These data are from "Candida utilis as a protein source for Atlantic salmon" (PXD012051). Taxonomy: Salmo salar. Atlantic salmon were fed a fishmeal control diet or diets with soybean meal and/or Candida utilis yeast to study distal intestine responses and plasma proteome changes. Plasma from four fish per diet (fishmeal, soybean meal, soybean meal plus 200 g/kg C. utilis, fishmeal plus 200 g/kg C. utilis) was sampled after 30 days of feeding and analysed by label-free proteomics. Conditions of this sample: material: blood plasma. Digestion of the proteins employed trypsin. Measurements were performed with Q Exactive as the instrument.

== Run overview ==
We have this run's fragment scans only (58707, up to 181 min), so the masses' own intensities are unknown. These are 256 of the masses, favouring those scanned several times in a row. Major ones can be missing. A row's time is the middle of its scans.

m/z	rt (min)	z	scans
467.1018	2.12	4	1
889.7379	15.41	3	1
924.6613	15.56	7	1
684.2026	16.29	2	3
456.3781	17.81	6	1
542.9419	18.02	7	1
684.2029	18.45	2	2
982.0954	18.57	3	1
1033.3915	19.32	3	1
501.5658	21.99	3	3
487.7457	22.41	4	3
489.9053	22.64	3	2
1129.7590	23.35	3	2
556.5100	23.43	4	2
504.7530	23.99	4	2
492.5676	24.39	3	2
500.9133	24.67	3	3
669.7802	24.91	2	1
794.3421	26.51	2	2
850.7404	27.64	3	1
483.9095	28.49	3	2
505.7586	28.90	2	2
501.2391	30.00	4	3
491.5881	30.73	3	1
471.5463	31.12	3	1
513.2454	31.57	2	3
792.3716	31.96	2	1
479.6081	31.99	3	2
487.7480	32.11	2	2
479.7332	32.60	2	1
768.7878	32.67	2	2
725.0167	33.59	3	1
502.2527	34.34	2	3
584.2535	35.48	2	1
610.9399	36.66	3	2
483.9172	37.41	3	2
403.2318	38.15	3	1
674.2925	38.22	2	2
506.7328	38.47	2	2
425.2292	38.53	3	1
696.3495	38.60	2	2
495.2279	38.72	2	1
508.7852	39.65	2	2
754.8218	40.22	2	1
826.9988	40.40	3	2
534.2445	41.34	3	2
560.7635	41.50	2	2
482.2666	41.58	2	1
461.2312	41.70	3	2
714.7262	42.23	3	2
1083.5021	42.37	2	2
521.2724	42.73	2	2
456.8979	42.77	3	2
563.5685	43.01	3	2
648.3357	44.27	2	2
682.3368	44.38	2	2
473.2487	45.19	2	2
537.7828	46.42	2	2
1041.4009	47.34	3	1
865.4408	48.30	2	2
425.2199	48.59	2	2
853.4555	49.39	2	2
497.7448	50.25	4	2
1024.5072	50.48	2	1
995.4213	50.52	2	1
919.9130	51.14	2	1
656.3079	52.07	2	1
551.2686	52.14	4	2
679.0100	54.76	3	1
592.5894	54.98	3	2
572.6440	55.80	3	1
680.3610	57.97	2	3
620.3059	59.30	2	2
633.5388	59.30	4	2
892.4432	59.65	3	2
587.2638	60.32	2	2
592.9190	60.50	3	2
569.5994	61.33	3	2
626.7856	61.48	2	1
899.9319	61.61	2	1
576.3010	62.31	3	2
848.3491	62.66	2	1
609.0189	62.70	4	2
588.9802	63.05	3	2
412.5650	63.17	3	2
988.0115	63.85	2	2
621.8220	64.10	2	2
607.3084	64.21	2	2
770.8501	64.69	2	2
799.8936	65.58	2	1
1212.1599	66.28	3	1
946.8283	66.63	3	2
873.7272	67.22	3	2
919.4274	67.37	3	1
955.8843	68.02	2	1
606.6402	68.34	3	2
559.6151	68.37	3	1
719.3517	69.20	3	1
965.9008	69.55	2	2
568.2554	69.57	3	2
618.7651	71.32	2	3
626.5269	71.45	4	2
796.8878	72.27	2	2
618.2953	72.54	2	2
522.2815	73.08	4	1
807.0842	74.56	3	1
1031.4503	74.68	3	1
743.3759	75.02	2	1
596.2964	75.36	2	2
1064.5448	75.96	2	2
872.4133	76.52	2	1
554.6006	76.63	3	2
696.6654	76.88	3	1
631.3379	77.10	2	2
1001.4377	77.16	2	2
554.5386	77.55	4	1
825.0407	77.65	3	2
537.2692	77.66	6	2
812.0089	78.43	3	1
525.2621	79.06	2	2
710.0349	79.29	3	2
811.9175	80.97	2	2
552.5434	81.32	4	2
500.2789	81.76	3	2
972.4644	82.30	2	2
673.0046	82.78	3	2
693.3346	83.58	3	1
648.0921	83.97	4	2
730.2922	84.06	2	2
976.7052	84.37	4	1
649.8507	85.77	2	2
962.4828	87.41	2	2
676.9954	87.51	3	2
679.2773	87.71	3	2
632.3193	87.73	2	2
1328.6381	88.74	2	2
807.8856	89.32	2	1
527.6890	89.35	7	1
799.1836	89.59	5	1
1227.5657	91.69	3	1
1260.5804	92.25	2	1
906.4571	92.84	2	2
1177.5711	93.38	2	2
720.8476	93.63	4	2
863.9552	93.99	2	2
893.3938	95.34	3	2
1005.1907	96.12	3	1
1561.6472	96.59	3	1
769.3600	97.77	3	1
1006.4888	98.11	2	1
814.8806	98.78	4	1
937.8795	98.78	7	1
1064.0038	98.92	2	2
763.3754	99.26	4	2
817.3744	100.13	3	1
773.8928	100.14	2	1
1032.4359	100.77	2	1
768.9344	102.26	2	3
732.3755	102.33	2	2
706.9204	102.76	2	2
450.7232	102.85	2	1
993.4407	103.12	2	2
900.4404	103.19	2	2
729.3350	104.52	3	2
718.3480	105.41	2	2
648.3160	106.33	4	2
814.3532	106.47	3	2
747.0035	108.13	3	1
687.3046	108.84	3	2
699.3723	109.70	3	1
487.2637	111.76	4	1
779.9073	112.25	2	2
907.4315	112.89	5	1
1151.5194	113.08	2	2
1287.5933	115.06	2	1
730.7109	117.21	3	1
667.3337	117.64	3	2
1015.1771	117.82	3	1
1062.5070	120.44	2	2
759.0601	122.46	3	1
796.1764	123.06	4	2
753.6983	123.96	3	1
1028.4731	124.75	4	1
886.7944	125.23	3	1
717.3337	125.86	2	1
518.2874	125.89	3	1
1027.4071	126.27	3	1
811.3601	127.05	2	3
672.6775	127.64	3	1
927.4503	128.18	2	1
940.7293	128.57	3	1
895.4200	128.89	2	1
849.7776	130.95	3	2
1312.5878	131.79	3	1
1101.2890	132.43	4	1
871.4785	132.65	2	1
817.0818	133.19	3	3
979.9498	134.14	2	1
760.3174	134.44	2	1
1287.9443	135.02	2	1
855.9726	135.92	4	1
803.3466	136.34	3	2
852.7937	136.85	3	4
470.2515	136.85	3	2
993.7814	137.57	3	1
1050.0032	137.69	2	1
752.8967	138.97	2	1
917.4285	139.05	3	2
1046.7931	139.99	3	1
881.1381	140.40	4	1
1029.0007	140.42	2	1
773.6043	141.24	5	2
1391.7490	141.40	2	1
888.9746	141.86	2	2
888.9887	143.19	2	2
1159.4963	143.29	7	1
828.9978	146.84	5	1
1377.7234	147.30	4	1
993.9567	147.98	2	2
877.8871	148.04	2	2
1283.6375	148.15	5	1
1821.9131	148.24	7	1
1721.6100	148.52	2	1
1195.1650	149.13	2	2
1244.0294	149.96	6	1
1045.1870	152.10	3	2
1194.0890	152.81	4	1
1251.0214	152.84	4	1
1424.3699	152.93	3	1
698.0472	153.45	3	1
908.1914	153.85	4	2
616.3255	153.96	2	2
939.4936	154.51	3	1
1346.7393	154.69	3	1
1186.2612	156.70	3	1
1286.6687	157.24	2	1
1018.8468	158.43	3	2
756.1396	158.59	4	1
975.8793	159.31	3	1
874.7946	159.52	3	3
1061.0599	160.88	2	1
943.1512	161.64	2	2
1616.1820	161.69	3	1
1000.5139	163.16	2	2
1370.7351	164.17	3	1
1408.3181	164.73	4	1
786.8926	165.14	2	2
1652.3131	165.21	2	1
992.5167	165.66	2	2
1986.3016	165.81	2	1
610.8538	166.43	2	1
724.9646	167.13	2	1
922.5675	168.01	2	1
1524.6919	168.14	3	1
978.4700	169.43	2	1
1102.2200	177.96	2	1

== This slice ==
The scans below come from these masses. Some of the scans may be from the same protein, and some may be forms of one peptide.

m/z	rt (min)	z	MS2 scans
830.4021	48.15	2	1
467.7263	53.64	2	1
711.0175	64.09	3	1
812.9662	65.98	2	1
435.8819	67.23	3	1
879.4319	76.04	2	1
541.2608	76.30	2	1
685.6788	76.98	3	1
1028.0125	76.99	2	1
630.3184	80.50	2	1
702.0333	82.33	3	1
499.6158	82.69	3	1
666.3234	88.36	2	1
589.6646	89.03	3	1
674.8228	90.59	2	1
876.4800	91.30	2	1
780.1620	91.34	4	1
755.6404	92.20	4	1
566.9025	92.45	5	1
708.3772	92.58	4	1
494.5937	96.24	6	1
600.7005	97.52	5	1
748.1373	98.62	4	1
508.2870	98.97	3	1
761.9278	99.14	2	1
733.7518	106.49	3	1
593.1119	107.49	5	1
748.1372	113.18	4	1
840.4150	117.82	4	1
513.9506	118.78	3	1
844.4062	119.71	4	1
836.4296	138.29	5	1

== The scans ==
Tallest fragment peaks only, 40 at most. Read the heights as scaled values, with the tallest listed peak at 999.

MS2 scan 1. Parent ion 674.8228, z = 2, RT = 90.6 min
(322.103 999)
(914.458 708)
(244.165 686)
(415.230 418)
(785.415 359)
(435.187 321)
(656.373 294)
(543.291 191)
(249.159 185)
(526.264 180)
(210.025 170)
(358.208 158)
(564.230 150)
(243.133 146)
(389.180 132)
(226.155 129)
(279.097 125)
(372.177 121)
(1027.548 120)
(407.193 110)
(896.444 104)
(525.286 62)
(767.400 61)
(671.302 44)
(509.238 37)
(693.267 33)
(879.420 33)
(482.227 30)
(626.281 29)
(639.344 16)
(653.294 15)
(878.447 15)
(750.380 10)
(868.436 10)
Peak labels: 322.10 (b2), 914.46 (y8), 244.17 (y2), 415.23 (y4), 785.42 (y7), 435.19 (b3), 656.37 (y6), 543.29 (y5), 526.26 (y5-NH3), 358.21 (y3), 564.23 (b4), 243.13 (internal IE), 226.16 (y2-H2O), 372.18 (internal IEE), 1027.55 (y9), 407.19 (a3), 896.44 (y8-H2O), 767.40 (y7-H2O), 693.27 (b5), 639.34 (y6-NH3)
Call: (carb)-DYIEELQGNPK, probability 90%

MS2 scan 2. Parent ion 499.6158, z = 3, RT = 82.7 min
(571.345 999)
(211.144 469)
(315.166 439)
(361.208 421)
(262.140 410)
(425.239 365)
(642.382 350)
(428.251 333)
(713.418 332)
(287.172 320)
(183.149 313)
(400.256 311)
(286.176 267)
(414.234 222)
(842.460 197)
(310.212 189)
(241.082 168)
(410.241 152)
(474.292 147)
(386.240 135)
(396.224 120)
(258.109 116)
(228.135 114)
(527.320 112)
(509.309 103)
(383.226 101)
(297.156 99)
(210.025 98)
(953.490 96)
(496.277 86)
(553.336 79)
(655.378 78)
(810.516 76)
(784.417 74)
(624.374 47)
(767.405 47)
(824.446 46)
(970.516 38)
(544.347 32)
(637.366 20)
Peak labels: 571.35 (y5), 211.14 (internal PL), 315.17 (b4), 361.21 (y3), 262.14 (y2), 425.24 (internal PLVD), 642.38 (y6), 428.25 (b5), 713.42 (y7), 287.17 (a4), 183.15 (internal PL-CO), 400.26 (a5), 286.18 (y5(2+)), 842.46 (y8), 310.21 (internal PLV), 410.24 (b5-H2O), 474.29 (y4), 258.11 (internal QE), 228.14 (internal VQ), 527.32 (b6), 509.31 (b6-H2O), 297.16 (b4-H2O), 953.49 (y9-NH3), 553.34 (y5-H2O), 655.38 (b7), 784.42 (b8), 624.37 (y6-H2O), 824.45 (y8-H2O), 970.52 (y9), 637.37 (b7-H2O)
Call: IGSGLVQEAAPLVDK, probability 99%

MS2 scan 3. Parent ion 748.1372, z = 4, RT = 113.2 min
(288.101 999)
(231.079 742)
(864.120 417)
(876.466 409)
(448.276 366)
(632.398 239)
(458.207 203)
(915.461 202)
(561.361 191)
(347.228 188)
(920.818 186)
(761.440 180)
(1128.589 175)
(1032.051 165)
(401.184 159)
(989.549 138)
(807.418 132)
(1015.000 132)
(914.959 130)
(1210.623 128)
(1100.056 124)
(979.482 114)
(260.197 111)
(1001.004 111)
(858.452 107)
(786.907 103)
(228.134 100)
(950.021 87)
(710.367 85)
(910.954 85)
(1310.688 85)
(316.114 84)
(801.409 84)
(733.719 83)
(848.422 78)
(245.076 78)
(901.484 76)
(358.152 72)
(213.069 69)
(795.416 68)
Peak labels: 288.10 (b3), 231.08 (b2), 876.47 (y8), 448.28 (y4), 632.40 (y6), 458.21 (b5), 561.36 (y5), 347.23 (y3), 761.44 (y7), 1128.59 (y20(2+)), 401.18 (b4), 989.55 (y9), 260.20 (y2), 858.45 (y8-H2O), 228.13 (internal GLG), 950.02 (y17(2+)), 910.95 (b17-NH3(2+)), 1310.69 (y12), 316.11 (internal DEA), 733.72 (y19(3+)), 245.08 (internal DE), 901.48 (y24(3+)), 358.15 (internal YGH), 213.07 (b2-H2O)
Call: (fo)-MAGLGLYGHYVRPHVGTYLDEAITSIK, probability 90%

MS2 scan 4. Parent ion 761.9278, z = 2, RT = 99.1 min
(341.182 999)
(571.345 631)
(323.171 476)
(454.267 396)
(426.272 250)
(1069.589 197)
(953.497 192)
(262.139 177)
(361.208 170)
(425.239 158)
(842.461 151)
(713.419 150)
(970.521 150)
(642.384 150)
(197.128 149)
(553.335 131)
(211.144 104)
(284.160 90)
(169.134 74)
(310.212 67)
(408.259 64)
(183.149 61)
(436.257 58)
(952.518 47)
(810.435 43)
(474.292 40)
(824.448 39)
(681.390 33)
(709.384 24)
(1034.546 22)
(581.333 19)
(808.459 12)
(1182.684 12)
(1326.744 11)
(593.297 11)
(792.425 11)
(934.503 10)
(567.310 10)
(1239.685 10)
Compared with scan 2, the neutral mass is about 26.02 Da heavier. Recurring here: scan 2's y2, y3, y4, y5, y6, y7, y8 and y9. Moved by the same mass: that scan's b4 to 341.18, b5 to 454.27, b6 to 553.34, b7 to 681.39, b8 to 810.44.
Peak labels: 341.18 (b4), 571.35 (y5), 323.17 (b4-H2O), 454.27 (b5), 426.27 (a5), 1069.59 (y10), 953.50 (y9-NH3), 262.14 (y2), 361.21 (y3), 425.24 (internal PLVD), 842.46 (y8), 713.42 (y7), 970.52 (y9), 642.38 (y6), 197.13 (b2), 553.34 (b6), 211.14 (internal PL), 284.16 (b3), 169.13 (a2), 310.21 (internal PLV), 183.15 (internal PL-CO), 436.26 (b5-H2O), 952.52 (b10), 810.44 (b8), 474.29 (y4), 824.45 (y8-H2O), 681.39 (b7), 792.43 (b8-H2O), 934.50 (b10-H2O), 1239.69 (y12)
Call: (+26)-IGSGLVQEAAPLVDK, probability 90%

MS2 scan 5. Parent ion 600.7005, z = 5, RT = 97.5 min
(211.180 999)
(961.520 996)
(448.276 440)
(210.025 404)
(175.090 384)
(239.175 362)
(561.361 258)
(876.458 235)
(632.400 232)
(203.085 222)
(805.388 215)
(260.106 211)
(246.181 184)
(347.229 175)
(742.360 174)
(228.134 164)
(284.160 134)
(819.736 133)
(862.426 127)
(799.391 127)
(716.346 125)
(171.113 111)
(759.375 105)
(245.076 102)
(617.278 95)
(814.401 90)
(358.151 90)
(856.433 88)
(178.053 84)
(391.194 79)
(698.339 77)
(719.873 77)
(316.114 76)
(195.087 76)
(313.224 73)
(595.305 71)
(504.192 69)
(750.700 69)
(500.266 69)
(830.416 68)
Peak labels: 448.28 (y4), 175.09 (a2), 561.36 (y5), 632.40 (y6), 203.09 (b2), 260.11 (b3), 347.23 (y3), 228.13 (internal GLG), 819.74 (y21(3+)), 799.39 (y7), 358.15 (internal YGH), 391.19 (y7-H2O(2+))
Call: MAGLGLYGHYVRPHVGTYLDEAITSIK and a calcium ion in place of two protons (+37.947 Da), position not fixed by the fragments, probability 40%; anything else, probability 60%

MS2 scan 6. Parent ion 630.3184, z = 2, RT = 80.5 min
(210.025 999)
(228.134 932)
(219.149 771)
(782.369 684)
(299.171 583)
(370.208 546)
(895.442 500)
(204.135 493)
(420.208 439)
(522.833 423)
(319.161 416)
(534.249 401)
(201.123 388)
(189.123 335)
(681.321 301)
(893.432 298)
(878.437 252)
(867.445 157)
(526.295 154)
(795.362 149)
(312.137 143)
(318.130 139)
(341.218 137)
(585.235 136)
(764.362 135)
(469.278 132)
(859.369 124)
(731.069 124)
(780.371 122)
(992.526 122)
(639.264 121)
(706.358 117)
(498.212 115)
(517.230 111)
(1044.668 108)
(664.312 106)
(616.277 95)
Peak labels: 228.13 (b2), 299.17 (b3), 370.21 (b4), 189.12 (y2), 526.30 (b6), 318.13 (internal TES), 469.28 (b5)
Call: VQAAVGPMTESLG, probability 99%

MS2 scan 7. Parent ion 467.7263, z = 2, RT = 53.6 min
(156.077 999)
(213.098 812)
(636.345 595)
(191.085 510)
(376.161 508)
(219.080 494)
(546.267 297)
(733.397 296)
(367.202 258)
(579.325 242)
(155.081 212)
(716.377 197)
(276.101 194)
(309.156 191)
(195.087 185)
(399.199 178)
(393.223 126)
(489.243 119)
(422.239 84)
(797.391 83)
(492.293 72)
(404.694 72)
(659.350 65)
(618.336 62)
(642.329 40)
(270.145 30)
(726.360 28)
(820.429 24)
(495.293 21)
Peak labels: 156.08 (y1), 213.10 (y2), 191.09 (a2), 376.16 (y3), 219.08 (b2), 546.27 (y5), 155.08 (b2-CH4SO), 716.38 (y7), 276.10 (b3), 195.09 (y2-H2O), 489.24 (y4), 659.35 (y6), 495.29 (b6-CH4SO)
Call: M(ox)AGLGLYGH, probability 99%

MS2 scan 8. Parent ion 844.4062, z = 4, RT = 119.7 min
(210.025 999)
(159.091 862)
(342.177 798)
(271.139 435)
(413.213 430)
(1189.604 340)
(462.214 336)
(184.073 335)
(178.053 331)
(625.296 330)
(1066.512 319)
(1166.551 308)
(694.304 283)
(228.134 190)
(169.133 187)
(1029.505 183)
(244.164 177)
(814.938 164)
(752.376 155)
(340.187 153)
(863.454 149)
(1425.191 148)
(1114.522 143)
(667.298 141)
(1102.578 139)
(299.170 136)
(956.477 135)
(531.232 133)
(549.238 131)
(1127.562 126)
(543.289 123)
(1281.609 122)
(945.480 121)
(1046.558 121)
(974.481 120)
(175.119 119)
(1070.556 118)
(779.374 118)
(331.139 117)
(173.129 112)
Peak labels: 342.18 (b3), 271.14 (b2), 413.21 (b4), 1066.51 (y20(2+)), 1166.55 (y22(2+)), 228.13 (internal AVG), 1029.51 (y19-NH3(2+)), 244.16 (y2), 299.17 (internal LQG), 543.29 (y5), 1281.61 (y24(2+))
Call: (carb)-VQAAVGPM(ox)TESLGEGQGQAAKDYIEELQGNPK, probability 35%; anything else, probability 65%

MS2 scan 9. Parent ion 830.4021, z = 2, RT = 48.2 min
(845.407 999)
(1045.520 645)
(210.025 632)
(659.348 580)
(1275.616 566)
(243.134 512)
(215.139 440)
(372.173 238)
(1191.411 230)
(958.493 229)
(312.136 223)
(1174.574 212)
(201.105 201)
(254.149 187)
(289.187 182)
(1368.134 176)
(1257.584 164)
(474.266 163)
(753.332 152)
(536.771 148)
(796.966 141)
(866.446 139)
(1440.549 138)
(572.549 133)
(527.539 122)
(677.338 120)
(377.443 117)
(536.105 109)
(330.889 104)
Peak labels: 845.41 (y9), 1045.52 (y11), 659.35 (y7), 1275.62 (y13), 958.49 (y10), 1174.57 (y12), 254.15 (b3), 289.19 (y3), 474.27 (y5)
Call: VGPMTESLGEGQGQAAK, probability 99%

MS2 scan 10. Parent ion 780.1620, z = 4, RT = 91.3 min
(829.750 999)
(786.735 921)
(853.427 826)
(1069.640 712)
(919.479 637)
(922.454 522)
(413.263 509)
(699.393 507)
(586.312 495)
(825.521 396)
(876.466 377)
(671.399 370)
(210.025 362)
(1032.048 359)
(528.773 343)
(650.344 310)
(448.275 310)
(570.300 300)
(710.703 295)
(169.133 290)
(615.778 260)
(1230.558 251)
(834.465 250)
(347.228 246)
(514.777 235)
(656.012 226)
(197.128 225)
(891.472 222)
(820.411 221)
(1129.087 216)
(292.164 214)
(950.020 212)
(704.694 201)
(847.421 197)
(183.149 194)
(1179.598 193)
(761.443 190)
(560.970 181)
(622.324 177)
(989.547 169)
Compared with scan 3, this peptide measures about 128.10 Da heavier. Shared peaks include scan 3's y3, y4, y7, y8, y9 and y17(2+). Shifted by that mass: scan 3's b5 to 586.31 (b6 here).
Peak labels: 919.48 (b9), 699.39 (b7), 586.31 (b6), 876.47 (y8), 671.40 (a7), 528.77 (b10(2+)), 448.28 (y4), 570.30 (b15(3+)), 347.23 (y3), 656.01 (b18(3+)), 891.47 (y16-H2O(2+)), 950.02 (y17(2+)), 761.44 (y7), 622.32 (b17(3+)), 989.55 (y9)
Call: RMAGLGLYGHYVRPHVGTYLDEAITSIK, probability 90%

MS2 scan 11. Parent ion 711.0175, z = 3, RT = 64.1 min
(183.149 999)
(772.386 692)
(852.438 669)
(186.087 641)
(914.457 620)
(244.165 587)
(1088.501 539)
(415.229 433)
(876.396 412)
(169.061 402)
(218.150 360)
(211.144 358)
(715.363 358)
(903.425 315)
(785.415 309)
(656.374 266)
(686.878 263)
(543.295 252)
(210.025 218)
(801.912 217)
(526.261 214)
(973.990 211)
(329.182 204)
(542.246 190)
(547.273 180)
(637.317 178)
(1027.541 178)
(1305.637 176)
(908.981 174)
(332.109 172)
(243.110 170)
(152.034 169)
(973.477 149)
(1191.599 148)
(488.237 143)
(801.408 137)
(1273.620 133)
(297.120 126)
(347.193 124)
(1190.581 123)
Compared with scan 1, the neutral mass is about 782.40 Da heavier. The peaks in common include scan 1's y2, y4, y5, y6, y7, y8 and y9.
Peak labels: 852.44 (y15(2+)), 186.09 (b2), 914.46 (y8), 244.17 (y2), 415.23 (y4), 169.06 (b2-NH3), 785.42 (y7), 656.37 (y6), 543.30 (y5), 526.26 (y5-NH3), 1027.54 (y9), 1305.64 (y11), 243.11 (b3), 973.48 (y18(2+))
Call: GQGQGQAAKDYIEELQGNPK, probability 99%

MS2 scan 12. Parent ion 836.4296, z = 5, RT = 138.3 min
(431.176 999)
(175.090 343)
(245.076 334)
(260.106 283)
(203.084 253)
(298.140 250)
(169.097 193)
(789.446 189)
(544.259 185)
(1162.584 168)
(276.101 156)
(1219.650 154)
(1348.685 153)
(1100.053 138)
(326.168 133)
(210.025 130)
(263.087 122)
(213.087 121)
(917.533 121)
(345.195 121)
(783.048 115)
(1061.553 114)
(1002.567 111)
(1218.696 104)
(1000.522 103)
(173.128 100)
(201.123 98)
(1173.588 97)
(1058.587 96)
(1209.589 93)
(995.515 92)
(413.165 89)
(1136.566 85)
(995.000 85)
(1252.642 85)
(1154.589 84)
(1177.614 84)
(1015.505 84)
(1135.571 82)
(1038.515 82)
Peak labels: 431.18 (y4), 245.08 (y2-H2O), 298.14 (internal PAE), 544.26 (y5), 1162.58 (y10), 276.10 (b3), 1100.05 (b20-H2O(2+)), 263.09 (y2), 1173.59 (b21(2+)), 413.17 (y4-H2O), 1136.57 (b31(3+)), 995.00 (b18(2+))
Call: M(ox)AGLGLYGHYVRPHVGTYLDEAITSIKGYLDKVLPAED, probability 55%; anything else, probability 45%

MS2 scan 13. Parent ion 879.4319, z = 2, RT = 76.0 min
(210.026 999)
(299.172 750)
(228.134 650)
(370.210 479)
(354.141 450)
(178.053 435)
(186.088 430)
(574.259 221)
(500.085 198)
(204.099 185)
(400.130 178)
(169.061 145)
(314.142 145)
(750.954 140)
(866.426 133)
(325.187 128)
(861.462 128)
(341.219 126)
Relative to scan 6, this peptide measures about 498.23 Da heavier. Recurring here: that scan's b2, b3 and b4.
Peak labels: 299.17 (b3), 228.13 (b2), 370.21 (b4), 186.09 (y2-H2O), 574.26 (y6), 204.10 (y2), 325.19 (internal AVGP)
Call: VQAAVGPMTESLGQGQGQ, probability 90%

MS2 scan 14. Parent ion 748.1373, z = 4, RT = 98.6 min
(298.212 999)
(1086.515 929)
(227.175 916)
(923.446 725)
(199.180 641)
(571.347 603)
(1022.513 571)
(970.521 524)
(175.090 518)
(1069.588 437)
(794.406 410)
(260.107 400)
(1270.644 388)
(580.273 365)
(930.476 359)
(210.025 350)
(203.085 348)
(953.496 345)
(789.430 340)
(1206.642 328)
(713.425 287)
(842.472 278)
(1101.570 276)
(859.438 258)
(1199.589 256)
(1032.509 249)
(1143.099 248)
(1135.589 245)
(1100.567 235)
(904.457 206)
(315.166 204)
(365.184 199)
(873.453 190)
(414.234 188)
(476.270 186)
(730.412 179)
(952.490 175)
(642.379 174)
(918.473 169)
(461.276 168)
Peak labels: 571.35 (y5-H2O), 175.09 (a2), 260.11 (b3), 203.09 (b2), 953.50 (y26(3+)), 789.43 (y7), 904.46 (y8), 476.27 (y4), 642.38 (y6-H2O)
Call: MAGLGLYGHYVRPHVGTYLDEAITS(fo)IK, probability 20%; MAGLGLYGHYVRPHVGTYLDEAITSIK(fo), probability 10%; MAGLGLYGHYVRPHVGTYLDEAIT(fo)SIK, probability 10%; anything else, probability 60%

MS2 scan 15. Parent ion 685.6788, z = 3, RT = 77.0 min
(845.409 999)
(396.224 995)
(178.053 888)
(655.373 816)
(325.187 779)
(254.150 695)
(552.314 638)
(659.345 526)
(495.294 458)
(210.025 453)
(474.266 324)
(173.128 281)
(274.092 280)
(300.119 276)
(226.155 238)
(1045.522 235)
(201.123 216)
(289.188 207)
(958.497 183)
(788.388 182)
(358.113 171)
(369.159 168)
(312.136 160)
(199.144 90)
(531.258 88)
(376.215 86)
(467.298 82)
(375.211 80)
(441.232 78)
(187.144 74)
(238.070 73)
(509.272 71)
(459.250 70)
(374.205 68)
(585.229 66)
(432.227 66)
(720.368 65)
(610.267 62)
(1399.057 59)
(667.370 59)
Against scan 9, the neutral mass is about 395.22 Da heavier. The peaks in common include scan 9's y3, y5, y7, y9, y10 and y11.
Peak labels: 845.41 (y9), 396.22 (b4), 325.19 (b3), 254.15 (b2), 552.31 (b6), 659.35 (y7), 495.29 (b5), 474.27 (y5), 226.16 (a2), 1045.52 (y11), 201.12 (y2-NH3), 289.19 (y3), 958.50 (y10), 788.39 (y8), 467.30 (a5)
Call: (+26)-VQAAVGPMTESLGEGQGQAAK, probability 90%

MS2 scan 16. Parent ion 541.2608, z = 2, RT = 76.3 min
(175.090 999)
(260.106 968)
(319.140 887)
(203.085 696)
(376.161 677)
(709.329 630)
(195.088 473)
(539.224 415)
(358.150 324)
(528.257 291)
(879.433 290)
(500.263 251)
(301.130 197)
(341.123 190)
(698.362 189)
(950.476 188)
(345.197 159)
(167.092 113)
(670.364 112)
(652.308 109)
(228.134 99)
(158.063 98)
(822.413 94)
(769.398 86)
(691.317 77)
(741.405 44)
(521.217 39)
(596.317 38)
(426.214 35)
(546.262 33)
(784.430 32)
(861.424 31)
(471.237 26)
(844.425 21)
Peak labels: 175.09 (a2), 260.11 (b3), 319.14 (y2), 203.09 (b2), 376.16 (y3), 709.33 (y6), 195.09 (internal GH), 539.22 (y4), 358.15 (y3-H2O), 879.43 (y8), 301.13 (y2-H2O), 950.48 (y9), 167.09 (internal GH-CO), 652.31 (y5), 228.13 (internal GLG), 822.41 (y7), 521.22 (y4-H2O), 471.24 (internal LYGH)
Call: MAGLGLYGHY, probability 99%

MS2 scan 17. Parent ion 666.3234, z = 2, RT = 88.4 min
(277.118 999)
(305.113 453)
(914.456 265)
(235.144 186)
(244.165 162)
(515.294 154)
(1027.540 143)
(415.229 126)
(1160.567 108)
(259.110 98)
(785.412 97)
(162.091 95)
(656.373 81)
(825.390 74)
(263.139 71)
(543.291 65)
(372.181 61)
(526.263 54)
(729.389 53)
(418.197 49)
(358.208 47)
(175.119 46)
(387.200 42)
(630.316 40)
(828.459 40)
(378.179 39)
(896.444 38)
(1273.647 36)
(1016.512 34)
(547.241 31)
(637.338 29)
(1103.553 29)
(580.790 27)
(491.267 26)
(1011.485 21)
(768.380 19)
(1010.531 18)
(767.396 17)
Compared with scan 1, this peptide measures about 17.00 Da lighter. Recurring here: that scan's y2, y3, y4, y5, y6, y7, y8 and y9. Shifted by that mass: scan 1's b2 to 305.11, b3 to 418.20, b4 to 547.24.
Peak labels: 277.12 (a2), 305.11 (b2), 914.46 (y8), 244.17 (y2), 1027.54 (y9), 415.23 (y4), 785.41 (y7), 656.37 (y6), 543.29 (y5), 526.26 (y5-NH3), 418.20 (b3), 358.21 (y3), 896.44 (y8-H2O), 547.24 (b4), 768.38 (y7-NH3)
Call: (+26)-DYIEELQGNPK, probability 85%; anything else, probability 15%

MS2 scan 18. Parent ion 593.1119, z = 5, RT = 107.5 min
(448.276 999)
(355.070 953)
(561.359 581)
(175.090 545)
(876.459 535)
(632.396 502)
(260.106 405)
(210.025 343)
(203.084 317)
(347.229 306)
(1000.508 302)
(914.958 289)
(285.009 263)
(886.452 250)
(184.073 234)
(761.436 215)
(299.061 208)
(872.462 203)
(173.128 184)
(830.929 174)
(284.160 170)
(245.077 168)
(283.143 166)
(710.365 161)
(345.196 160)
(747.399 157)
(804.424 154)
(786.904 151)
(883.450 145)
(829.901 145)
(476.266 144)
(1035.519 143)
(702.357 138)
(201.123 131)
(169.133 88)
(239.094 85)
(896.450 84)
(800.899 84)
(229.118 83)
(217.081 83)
Relative to scan 3, the neutral mass is about 28.00 Da lighter. Recurring here: scan 3's y3, y4, y5, y6, y7 and y8. Moved by the same mass: scan 3's b2 to 203.08, b3 to 260.11.
Peak labels: 448.28 (y4), 561.36 (y5), 175.09 (a2), 876.46 (y8), 632.40 (y6), 260.11 (b3), 203.08 (b2), 347.23 (y3), 761.44 (y7), 173.13 (internal SI-CO), 245.08 (internal DE), 201.12 (internal SI), 896.45 (b17-H2O(2+)), 229.12 (internal LD), 217.08 (internal DE-CO)
Call: MAGLGLYGHYVRPHVGTYLDEAITSIK, probability 90%

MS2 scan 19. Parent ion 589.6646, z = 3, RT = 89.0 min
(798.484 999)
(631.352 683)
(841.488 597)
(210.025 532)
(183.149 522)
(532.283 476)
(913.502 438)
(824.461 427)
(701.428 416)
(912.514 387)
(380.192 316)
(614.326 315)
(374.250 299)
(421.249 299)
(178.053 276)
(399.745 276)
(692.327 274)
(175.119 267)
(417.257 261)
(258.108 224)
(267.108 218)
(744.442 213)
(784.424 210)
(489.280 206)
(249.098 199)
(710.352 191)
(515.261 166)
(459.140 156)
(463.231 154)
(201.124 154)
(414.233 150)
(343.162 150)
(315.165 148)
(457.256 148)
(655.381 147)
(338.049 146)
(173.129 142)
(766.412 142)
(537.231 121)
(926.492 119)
Against scan 2, the neutral mass is about 270.15 Da heavier. Shared peaks include that scan's b4, b7 and b8. Moved by the same mass, divided by the ion's charge: scan 2's y2 to 532.28 (y4 here), y3 to 631.35 (y5 here), y4 to 744.44 (y6 here), y5 to 841.49 (y7 here), y5(2+) to 421.25 (y7(2+) here).
Peak labels: 631.35 (y5), 841.49 (y7), 532.28 (y4), 824.46 (y7-NH3), 614.33 (y5-NH3), 421.25 (y7(2+)), 175.12 (y1), 417.26 (y3), 258.11 (internal QE), 744.44 (y6), 784.42 (b8), 515.26 (y4-NH3), 315.17 (b4), 655.38 (b7), 766.41 (b8-H2O), 926.49 (b10)
Call: IGSGLVQEAAPLVDK(carb)AR, probability 90%

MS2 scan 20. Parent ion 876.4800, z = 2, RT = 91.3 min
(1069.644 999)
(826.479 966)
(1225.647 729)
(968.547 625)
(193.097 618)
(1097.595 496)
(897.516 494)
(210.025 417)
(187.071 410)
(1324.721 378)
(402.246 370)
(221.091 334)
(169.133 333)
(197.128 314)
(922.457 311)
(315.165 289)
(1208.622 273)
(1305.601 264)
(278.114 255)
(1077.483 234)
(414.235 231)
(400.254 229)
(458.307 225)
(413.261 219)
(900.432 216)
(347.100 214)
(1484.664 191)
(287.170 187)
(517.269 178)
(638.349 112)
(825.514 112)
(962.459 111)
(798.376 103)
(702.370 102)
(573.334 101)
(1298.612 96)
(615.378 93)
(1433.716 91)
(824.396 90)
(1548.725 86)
Against scan 19, this peptide measures about 15.03 Da lighter. Shared peaks include that scan's b4. Moved by the same mass: that scan's y4 to 517.27, y7 to 826.48.
Peak labels: 826.48 (y7), 1225.65 (y11), 968.55 (y9), 1097.60 (y10), 897.52 (y8), 1324.72 (y12), 402.25 (y3), 315.17 (b4), 1208.62 (y11-NH3), 287.17 (a4), 517.27 (y4), 638.35 (b7-NH3)
Call: IGSGLVQEAAPLVDK(fo)AR, probability 90%

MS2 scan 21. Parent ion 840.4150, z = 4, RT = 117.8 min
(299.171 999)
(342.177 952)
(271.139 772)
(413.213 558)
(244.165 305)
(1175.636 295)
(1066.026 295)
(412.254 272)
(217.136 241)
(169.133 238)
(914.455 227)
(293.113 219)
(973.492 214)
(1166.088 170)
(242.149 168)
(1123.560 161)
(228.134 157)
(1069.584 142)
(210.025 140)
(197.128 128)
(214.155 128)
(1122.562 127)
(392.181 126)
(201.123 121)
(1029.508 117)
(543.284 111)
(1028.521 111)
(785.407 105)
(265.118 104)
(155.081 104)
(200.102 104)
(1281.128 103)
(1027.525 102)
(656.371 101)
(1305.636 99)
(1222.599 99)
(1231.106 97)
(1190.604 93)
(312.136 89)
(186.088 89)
Peak labels: 299.17 (internal LQG), 342.18 (b3), 271.14 (b2), 413.21 (b4), 244.17 (y2), 914.46 (y8), 242.15 (internal LQ), 228.13 (internal AVG), 214.16 (internal LQ-CO), 392.18 (internal DYI), 201.12 (internal SL), 543.28 (y5), 785.41 (y7), 155.08 (internal GP), 200.10 (internal QA), 656.37 (y6), 1305.64 (y11), 1190.60 (y10), 186.09 (internal GQ)
Call: (carb)-VQAAVGPMTESLGEGQGQAAKDYIEELQGNPK, probability 40%; anything else, probability 60%

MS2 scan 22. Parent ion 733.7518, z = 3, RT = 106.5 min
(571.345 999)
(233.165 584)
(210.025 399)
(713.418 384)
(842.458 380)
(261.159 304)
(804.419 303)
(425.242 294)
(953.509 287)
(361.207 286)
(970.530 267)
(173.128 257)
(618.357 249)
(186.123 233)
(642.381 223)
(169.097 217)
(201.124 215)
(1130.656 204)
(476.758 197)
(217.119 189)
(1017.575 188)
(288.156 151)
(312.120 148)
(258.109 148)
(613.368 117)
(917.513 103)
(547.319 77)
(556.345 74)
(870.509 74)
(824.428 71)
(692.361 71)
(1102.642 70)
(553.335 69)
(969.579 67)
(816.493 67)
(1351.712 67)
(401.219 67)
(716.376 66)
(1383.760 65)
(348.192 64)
Against scan 2, this peptide measures about 702.41 Da heavier. Shared peaks include that scan's y3, y5, y6, y7 and y8. Moved by the same mass: scan 2's b4 to 1017.58 (b10 here), b5 to 1130.66 (b11 here).
Peak labels: 571.35 (y5), 233.17 (a2), 713.42 (y7), 842.46 (y8), 261.16 (b2), 425.24 (internal PLVD), 361.21 (y3), 173.13 (internal LS-CO), 642.38 (y6), 169.10 (internal AP), 201.12 (internal LS), 1130.66 (b11), 476.76 (y9-H2O(2+)), 1017.58 (b10), 258.11 (internal QE), 553.34 (y5-H2O), 816.49 (b7), 401.22 (b4-H2O), 1383.76 (y14), 348.19 (b3)
Call: FLSAVK(cam)IGSGLVQEAAPLVDK, probability 70%; anything else, probability 30%

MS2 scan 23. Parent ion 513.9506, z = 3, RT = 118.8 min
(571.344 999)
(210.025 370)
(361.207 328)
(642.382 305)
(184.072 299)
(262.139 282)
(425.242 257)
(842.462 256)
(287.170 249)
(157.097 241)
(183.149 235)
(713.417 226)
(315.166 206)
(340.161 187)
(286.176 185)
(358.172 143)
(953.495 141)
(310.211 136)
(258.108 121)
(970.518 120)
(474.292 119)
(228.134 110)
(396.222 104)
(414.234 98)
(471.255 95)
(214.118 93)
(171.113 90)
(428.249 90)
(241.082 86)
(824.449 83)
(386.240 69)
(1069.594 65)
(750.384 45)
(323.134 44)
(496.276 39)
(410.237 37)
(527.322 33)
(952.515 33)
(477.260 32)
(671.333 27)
Compared with scan 2, the neutral mass is about 43.00 Da heavier. Shared peaks include that scan's y3, y4, y5, y5(2+), y6, y7, y8 and y9. Shifted by that mass: scan 2's b4 to 358.17, b5 to 471.26.
Peak labels: 571.34 (y5), 361.21 (y3), 642.38 (y6), 262.14 (y2), 425.24 (internal PLVD), 842.46 (y8), 157.10 (b1), 713.42 (y7), 315.17 (internal GSGL), 340.16 (b4-H2O), 286.18 (y5(2+)), 358.17 (b4), 953.50 (y9-NH3), 310.21 (internal PLV), 258.11 (internal QE), 970.52 (y9), 474.29 (y4), 228.13 (internal VQ), 471.26 (b5), 214.12 (b2), 171.11 (internal GL), 824.45 (y8-H2O), 1069.59 (y10), 952.52 (y9-H2O)
Call: (carb)-IGSGLVQEAAPLVDK, probability 85%; anything else, probability 15%

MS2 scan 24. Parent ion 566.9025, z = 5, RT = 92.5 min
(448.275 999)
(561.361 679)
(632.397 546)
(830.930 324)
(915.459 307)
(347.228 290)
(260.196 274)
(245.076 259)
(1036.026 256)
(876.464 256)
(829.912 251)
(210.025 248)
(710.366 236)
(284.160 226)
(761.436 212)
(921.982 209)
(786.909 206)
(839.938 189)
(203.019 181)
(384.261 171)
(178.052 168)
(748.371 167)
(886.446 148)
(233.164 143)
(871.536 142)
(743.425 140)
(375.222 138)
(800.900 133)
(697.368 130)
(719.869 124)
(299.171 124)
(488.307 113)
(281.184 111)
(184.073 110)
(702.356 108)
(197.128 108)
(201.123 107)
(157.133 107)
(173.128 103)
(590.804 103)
Relative to scan 18, the neutral mass is about 131.05 Da lighter. Recurring here: scan 18's y3, y4, y5, y6, y7 and y8.
Peak labels: 448.28 (y4), 561.36 (y5), 632.40 (y6), 830.93 (b16-H2O(2+)), 347.23 (y3), 260.20 (y2), 245.08 (internal DE), 876.46 (y8), 761.44 (y7), 839.94 (b16(2+)), 743.43 (y7-H2O), 299.17 (b4), 281.18 (y5(2+)), 201.12 (internal SI), 173.13 (internal SI-CO)
Call: AGLGLYGHYVRPHVGTYLDEAITSIK, probability 90%

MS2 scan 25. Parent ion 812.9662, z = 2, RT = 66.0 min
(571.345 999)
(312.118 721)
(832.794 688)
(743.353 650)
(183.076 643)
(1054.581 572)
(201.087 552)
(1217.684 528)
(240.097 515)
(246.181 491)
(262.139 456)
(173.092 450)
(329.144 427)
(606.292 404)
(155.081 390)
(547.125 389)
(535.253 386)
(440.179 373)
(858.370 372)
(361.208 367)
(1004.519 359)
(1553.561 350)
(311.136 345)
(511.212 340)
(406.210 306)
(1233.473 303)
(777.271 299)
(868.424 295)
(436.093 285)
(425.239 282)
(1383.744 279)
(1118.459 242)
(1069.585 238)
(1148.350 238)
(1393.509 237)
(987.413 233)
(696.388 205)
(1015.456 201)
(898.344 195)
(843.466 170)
Compared with scan 2, the neutral mass is about 128.09 Da heavier. Shared peaks include that scan's y2, y3 and y5.
Peak labels: 571.35 (y5), 1054.58 (b11), 262.14 (y2), 361.21 (y3), 1383.74 (y14), 1069.59 (y10), 696.39 (y7-NH3)
Call: KIGSGLVQEAAPLVDK, probability 80%; anything else, probability 20%

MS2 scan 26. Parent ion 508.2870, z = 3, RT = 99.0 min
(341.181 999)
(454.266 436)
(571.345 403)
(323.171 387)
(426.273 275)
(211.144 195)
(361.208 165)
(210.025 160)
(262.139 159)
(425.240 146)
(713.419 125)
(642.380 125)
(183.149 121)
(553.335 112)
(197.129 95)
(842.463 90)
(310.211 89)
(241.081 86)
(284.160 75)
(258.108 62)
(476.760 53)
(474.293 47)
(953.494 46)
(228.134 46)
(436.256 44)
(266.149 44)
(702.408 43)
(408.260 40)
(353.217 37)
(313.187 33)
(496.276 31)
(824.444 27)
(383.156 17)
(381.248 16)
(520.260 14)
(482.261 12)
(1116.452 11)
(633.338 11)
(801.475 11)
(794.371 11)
The same neutral mass as scan 4, at another charge and at about the same time. Recurring here: scan 4's b6, y2, y3, y4, y5, y6, y7 and y8.
Peak labels: 341.18 (b4), 454.27 (b5), 571.35 (y5), 323.17 (b4-H2O), 426.27 (a5), 211.14 (internal PL), 361.21 (y3), 262.14 (y2), 425.24 (internal PLVD), 713.42 (y7), 642.38 (y6), 183.15 (internal PL-CO), 553.34 (b6), 197.13 (b2), 842.46 (y8), 310.21 (internal PLV), 284.16 (b3), 258.11 (internal QE), 476.76 (y9-H2O(2+)), 474.29 (y4), 953.49 (y9-NH3), 228.13 (internal VQ), 436.26 (b5-H2O), 266.15 (b3-H2O), 353.22 (internal AAPL), 313.19 (a4), 824.44 (y8-H2O), 381.25 (internal APLV)
Call: (+26)-IGSGLVQEAAPLVDK, probability 90%

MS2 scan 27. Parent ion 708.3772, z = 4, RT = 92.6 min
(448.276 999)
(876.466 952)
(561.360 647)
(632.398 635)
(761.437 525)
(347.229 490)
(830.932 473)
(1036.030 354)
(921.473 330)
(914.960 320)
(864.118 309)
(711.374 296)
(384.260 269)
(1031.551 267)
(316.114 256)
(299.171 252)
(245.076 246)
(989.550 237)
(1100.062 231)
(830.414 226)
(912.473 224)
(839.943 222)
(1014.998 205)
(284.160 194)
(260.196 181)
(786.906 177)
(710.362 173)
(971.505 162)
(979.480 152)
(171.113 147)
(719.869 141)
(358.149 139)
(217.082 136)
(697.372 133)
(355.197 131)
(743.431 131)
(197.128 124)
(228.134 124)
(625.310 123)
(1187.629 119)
Same neutral mass as scan 24, at another charge and at about the same time. Shared peaks include scan 24's b16(2+), y2, y3, y4, y5, y6, y7 and y8.
Peak labels: 448.28 (y4), 876.47 (y8), 561.36 (y5), 632.40 (y6), 761.44 (y7), 347.23 (y3), 830.93 (b16-H2O(2+)), 921.47 (b17(2+)), 711.37 (b13(2+)), 316.11 (internal DEA), 299.17 (b4), 245.08 (internal DE), 989.55 (y9), 912.47 (b17-H2O(2+)), 839.94 (b16(2+)), 260.20 (y2), 171.11 (internal GL), 358.15 (internal YGH), 217.08 (internal DE-CO), 743.43 (y7-H2O), 228.13 (internal GLG), 1187.63 (b11)
Call: AGLGLYGHYVRPHVGTYLDEAITSIK, probability 99%

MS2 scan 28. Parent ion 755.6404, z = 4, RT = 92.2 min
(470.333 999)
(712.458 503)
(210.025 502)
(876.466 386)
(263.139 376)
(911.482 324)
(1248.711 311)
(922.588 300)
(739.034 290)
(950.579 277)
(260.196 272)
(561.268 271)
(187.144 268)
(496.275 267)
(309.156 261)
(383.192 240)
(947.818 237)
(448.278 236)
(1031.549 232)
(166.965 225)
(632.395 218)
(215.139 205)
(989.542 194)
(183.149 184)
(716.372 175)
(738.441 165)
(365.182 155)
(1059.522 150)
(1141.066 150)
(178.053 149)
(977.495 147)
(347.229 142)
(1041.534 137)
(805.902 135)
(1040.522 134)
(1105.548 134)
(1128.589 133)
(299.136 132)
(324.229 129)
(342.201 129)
Peak labels: 876.47 (y8), 260.20 (y2), 448.28 (y4), 1031.55 (y18(2+)), 632.40 (y6), 989.54 (y9), 347.23 (y3), 805.90 (b14(2+)), 1128.59 (y20(2+))
Call: (ac)-M(ox)AGLGLYGHYVRPHVGTYLDEAITSIK, probability 25%; anything else, probability 75%

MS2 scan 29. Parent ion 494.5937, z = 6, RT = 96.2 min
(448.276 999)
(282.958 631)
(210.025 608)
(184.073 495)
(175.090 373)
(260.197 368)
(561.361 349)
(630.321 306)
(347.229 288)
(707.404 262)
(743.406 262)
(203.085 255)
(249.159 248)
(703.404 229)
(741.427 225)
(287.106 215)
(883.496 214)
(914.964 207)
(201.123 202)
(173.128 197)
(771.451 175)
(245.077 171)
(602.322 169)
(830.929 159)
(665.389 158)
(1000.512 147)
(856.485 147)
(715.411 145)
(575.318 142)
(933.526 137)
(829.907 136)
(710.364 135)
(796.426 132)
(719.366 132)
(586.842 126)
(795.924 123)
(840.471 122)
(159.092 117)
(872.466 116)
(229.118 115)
Peak labels: 448.28 (y4), 175.09 (a2), 260.20 (y2), 561.36 (y5), 347.23 (y3), 203.09 (b2)
Call: MAGLGLYGHYVRPHVGTYLDEAITSIK selected as M+1, probability 60%; anything else, probability 40%

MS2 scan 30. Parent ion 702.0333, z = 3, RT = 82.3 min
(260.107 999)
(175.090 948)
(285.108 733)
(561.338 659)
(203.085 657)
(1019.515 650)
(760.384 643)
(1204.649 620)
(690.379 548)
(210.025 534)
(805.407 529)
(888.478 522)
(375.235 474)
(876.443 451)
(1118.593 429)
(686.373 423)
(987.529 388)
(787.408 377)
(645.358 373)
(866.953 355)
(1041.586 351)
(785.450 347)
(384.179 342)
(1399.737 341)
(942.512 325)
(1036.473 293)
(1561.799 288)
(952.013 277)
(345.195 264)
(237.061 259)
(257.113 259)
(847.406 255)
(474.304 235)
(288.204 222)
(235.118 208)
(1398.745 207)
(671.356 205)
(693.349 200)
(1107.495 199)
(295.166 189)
Relative to scan 16, the neutral mass is about 1022.57 Da heavier. Recurring here: scan 16's b2 and b3. Moved by the same mass: scan 16's y4 to 1561.80 (y13 here).
Peak labels: 260.11 (b3), 175.09 (a2), 203.09 (b2), 1204.65 (y10), 1041.59 (y9), 942.51 (y8), 1561.80 (y13), 671.36 (y11(2+)), 295.17 (y2)
Call: MAGLGLYGHYVRPHVGTYL, probability 99%

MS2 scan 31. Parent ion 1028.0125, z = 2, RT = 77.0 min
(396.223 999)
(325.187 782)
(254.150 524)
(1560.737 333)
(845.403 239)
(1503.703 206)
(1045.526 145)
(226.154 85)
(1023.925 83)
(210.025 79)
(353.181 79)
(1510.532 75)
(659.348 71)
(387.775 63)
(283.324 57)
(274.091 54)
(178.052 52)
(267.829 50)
Peak labels: 396.22 (b4), 325.19 (b3), 254.15 (b2), 1560.74 (y16), 845.40 (y9), 1503.70 (y15), 1045.53 (y11), 226.15 (a2), 659.35 (y7)
Call: (+26)-VQAAVGPMTESLGEGQGQAAK, probability 40%; anything else, probability 60%

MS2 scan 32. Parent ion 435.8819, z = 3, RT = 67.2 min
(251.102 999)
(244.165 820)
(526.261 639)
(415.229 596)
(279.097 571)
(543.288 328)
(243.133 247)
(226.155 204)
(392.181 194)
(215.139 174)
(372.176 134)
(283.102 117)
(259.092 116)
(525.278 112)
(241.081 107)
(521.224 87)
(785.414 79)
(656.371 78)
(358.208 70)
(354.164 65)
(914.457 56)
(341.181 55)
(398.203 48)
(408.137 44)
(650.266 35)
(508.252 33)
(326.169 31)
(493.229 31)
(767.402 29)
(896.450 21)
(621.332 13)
Relative to scan 17, the neutral mass is about 26.01 Da lighter. The peaks in common include that scan's y2, y3, y4, y5, y6, y7 and y8. Shifted by that mass: scan 17's b2 to 279.10, b3 to 392.18, b4 to 521.22.
Peak labels: 251.10 (a2), 244.17 (y2), 526.26 (y5-NH3), 415.23 (y4), 279.10 (b2), 543.29 (y5), 243.13 (internal IE), 226.16 (y2-H2O), 392.18 (b3), 215.14 (internal IE-CO), 372.18 (internal IEE), 259.09 (internal EE), 241.08 (internal EE-H2O), 521.22 (b4), 785.41 (y7), 656.37 (y6), 358.21 (y3), 354.16 (internal IEE-H2O), 914.46 (y8), 341.18 (y3-NH3), 398.20 (y4-NH3), 650.27 (b5), 493.23 (a4), 767.40 (y7-H2O), 896.45 (y8-H2O)
Call: DYIEELQGNPK, probability 99%

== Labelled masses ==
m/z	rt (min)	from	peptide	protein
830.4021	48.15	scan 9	VGPMTESLGEGQGQAAK	Apolipoprotein A-II (A0A1S3RYP1) (or a close relative)
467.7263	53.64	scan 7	M(ox)AGLGLYGH	Apolipoprotein A-II (A0A1S3RYP1)
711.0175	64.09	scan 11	GQGQGQAAKDYIEELQGNPK	Apolipoprotein A-II (A0A1S3RYP1)
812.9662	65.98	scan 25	KIGSGLVQEAAPLVDK (uncertain)	Apolipoprotein A-II (A0A1S3RYP1), if the peptide is right
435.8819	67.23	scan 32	DYIEELQGNPK	Apolipoprotein A-II (A0A1S3RYP1)
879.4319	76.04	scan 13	VQAAVGPMTESLGQGQGQ	Apolipoprotein A-II (A0A1S3RYP1)
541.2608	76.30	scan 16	MAGLGLYGHY	Apolipoprotein A-II (A0A1S3RYP1)
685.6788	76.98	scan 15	(+26)-VQAAVGPMTESLGEGQGQAAK	Apolipoprotein A-II (A0A1S3RYP1) (or a close relative)
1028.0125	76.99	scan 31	(+26)-VQAAVGPMTESLGEGQGQAAK (only a guess)	Apolipoprotein A-II (A0A1S3RYP1) (or a close relative), if the peptide is right
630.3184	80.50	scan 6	VQAAVGPMTESLG	Apolipoprotein A-II (A0A1S3RYP1)
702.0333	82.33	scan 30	MAGLGLYGHYVRPHVGTYL	Apolipoprotein A-II (A0A1S3RYP1)
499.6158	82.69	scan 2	IGSGLVQEAAPLVDK	Apolipoprotein A-II (A0A1S3RYP1)
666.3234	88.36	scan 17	(+26)-DYIEELQGNPK	Apolipoprotein A-II (A0A1S3RYP1)
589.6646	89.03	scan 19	IGSGLVQEAAPLVDK(carb)AR	Apolipoprotein A-II (A0A1S3RYP1)
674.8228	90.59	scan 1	(carb)-DYIEELQGNPK	Apolipoprotein A-II (A0A1S3RYP1)
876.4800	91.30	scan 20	IGSGLVQEAAPLVDK(fo)AR	Apolipoprotein A-II (A0A1S3RYP1)
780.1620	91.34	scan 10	RMAGLGLYGHYVRPHVGTYLDEAITSIK	Apolipoprotein A-II (A0A1S3RYP1)
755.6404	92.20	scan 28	(ac)-M(ox)AGLGLYGHYVRPHVGTYLDEAITSIK (only a guess)	Apolipoprotein A-II (A0A1S3RYP1), if the peptide is right
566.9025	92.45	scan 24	AGLGLYGHYVRPHVGTYLDEAITSIK	Apolipoprotein A-II (A0A1S3RYP1)
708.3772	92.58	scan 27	AGLGLYGHYVRPHVGTYLDEAITSIK	Apolipoprotein A-II (A0A1S3RYP1)
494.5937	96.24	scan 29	MAGLGLYGHYVRPHVGTYLDEAITSIK selected as M+1 (uncertain)	Apolipoprotein A-II (A0A1S3RYP1), if the peptide is right
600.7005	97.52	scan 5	MAGLGLYGHYVRPHVGTYLDEAITSIK with a calcium ion in place of two protons (+37.947 Da); the site is not settled (only a guess)	Apolipoprotein A-II (A0A1S3RYP1), if the peptide is right
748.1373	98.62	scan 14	MAGLGLYGHYVRPHVGTYLDEAITS(fo)IK (only a guess)	Apolipoprotein A-II (A0A1S3RYP1), if the peptide is right
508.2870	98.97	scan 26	(+26)-IGSGLVQEAAPLVDK	Apolipoprotein A-II (A0A1S3RYP1)
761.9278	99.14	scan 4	(+26)-IGSGLVQEAAPLVDK	Apolipoprotein A-II (A0A1S3RYP1)
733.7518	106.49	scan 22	FLSAVK(cam)IGSGLVQEAAPLVDK (uncertain)	Apolipoprotein A-II (A0A1S3RYP1), if the peptide is right
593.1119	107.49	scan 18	MAGLGLYGHYVRPHVGTYLDEAITSIK	Apolipoprotein A-II (A0A1S3RYP1)
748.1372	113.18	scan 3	(fo)-MAGLGLYGHYVRPHVGTYLDEAITSIK	Apolipoprotein A-II (A0A1S3RYP1)
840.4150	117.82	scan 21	(carb)-VQAAVGPMTESLGEGQGQAAKDYIEELQGNPK (only a guess)	Apolipoprotein A-II (A0A1S3RYP1) (or a close relative), if the peptide is right
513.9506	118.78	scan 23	(carb)-IGSGLVQEAAPLVDK	Apolipoprotein A-II (A0A1S3RYP1)
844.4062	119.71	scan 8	(carb)-VQAAVGPM(ox)TESLGEGQGQAAKDYIEELQGNPK (only a guess)	Apolipoprotein A-II (A0A1S3RYP1) (or a close relative), if the peptide is right
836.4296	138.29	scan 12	M(ox)AGLGLYGHYVRPHVGTYLDEAITSIKGYLDKVLPAED (uncertain)	Apolipoprotein A-II (A0A1S3RYP1), if the peptide is right

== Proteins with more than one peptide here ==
- Scans 1, 2, 3, 4, 6, 7, 9, 10, 11, 13, 15, 16, 17, 18, 19, 20, 23, 24, 26, 27, 30 and 32: 14 peptides of Apolipoprotein A-II (LOC106605687, A0A1S3RYP1). These scans cover residues 93-124 and 131-174 of its 185 residues. 2 of the peptides could also come from a close relative. Scans 5, 8, 12, 14, 21, 22, 25, 28, 29 and 31 may belong here too.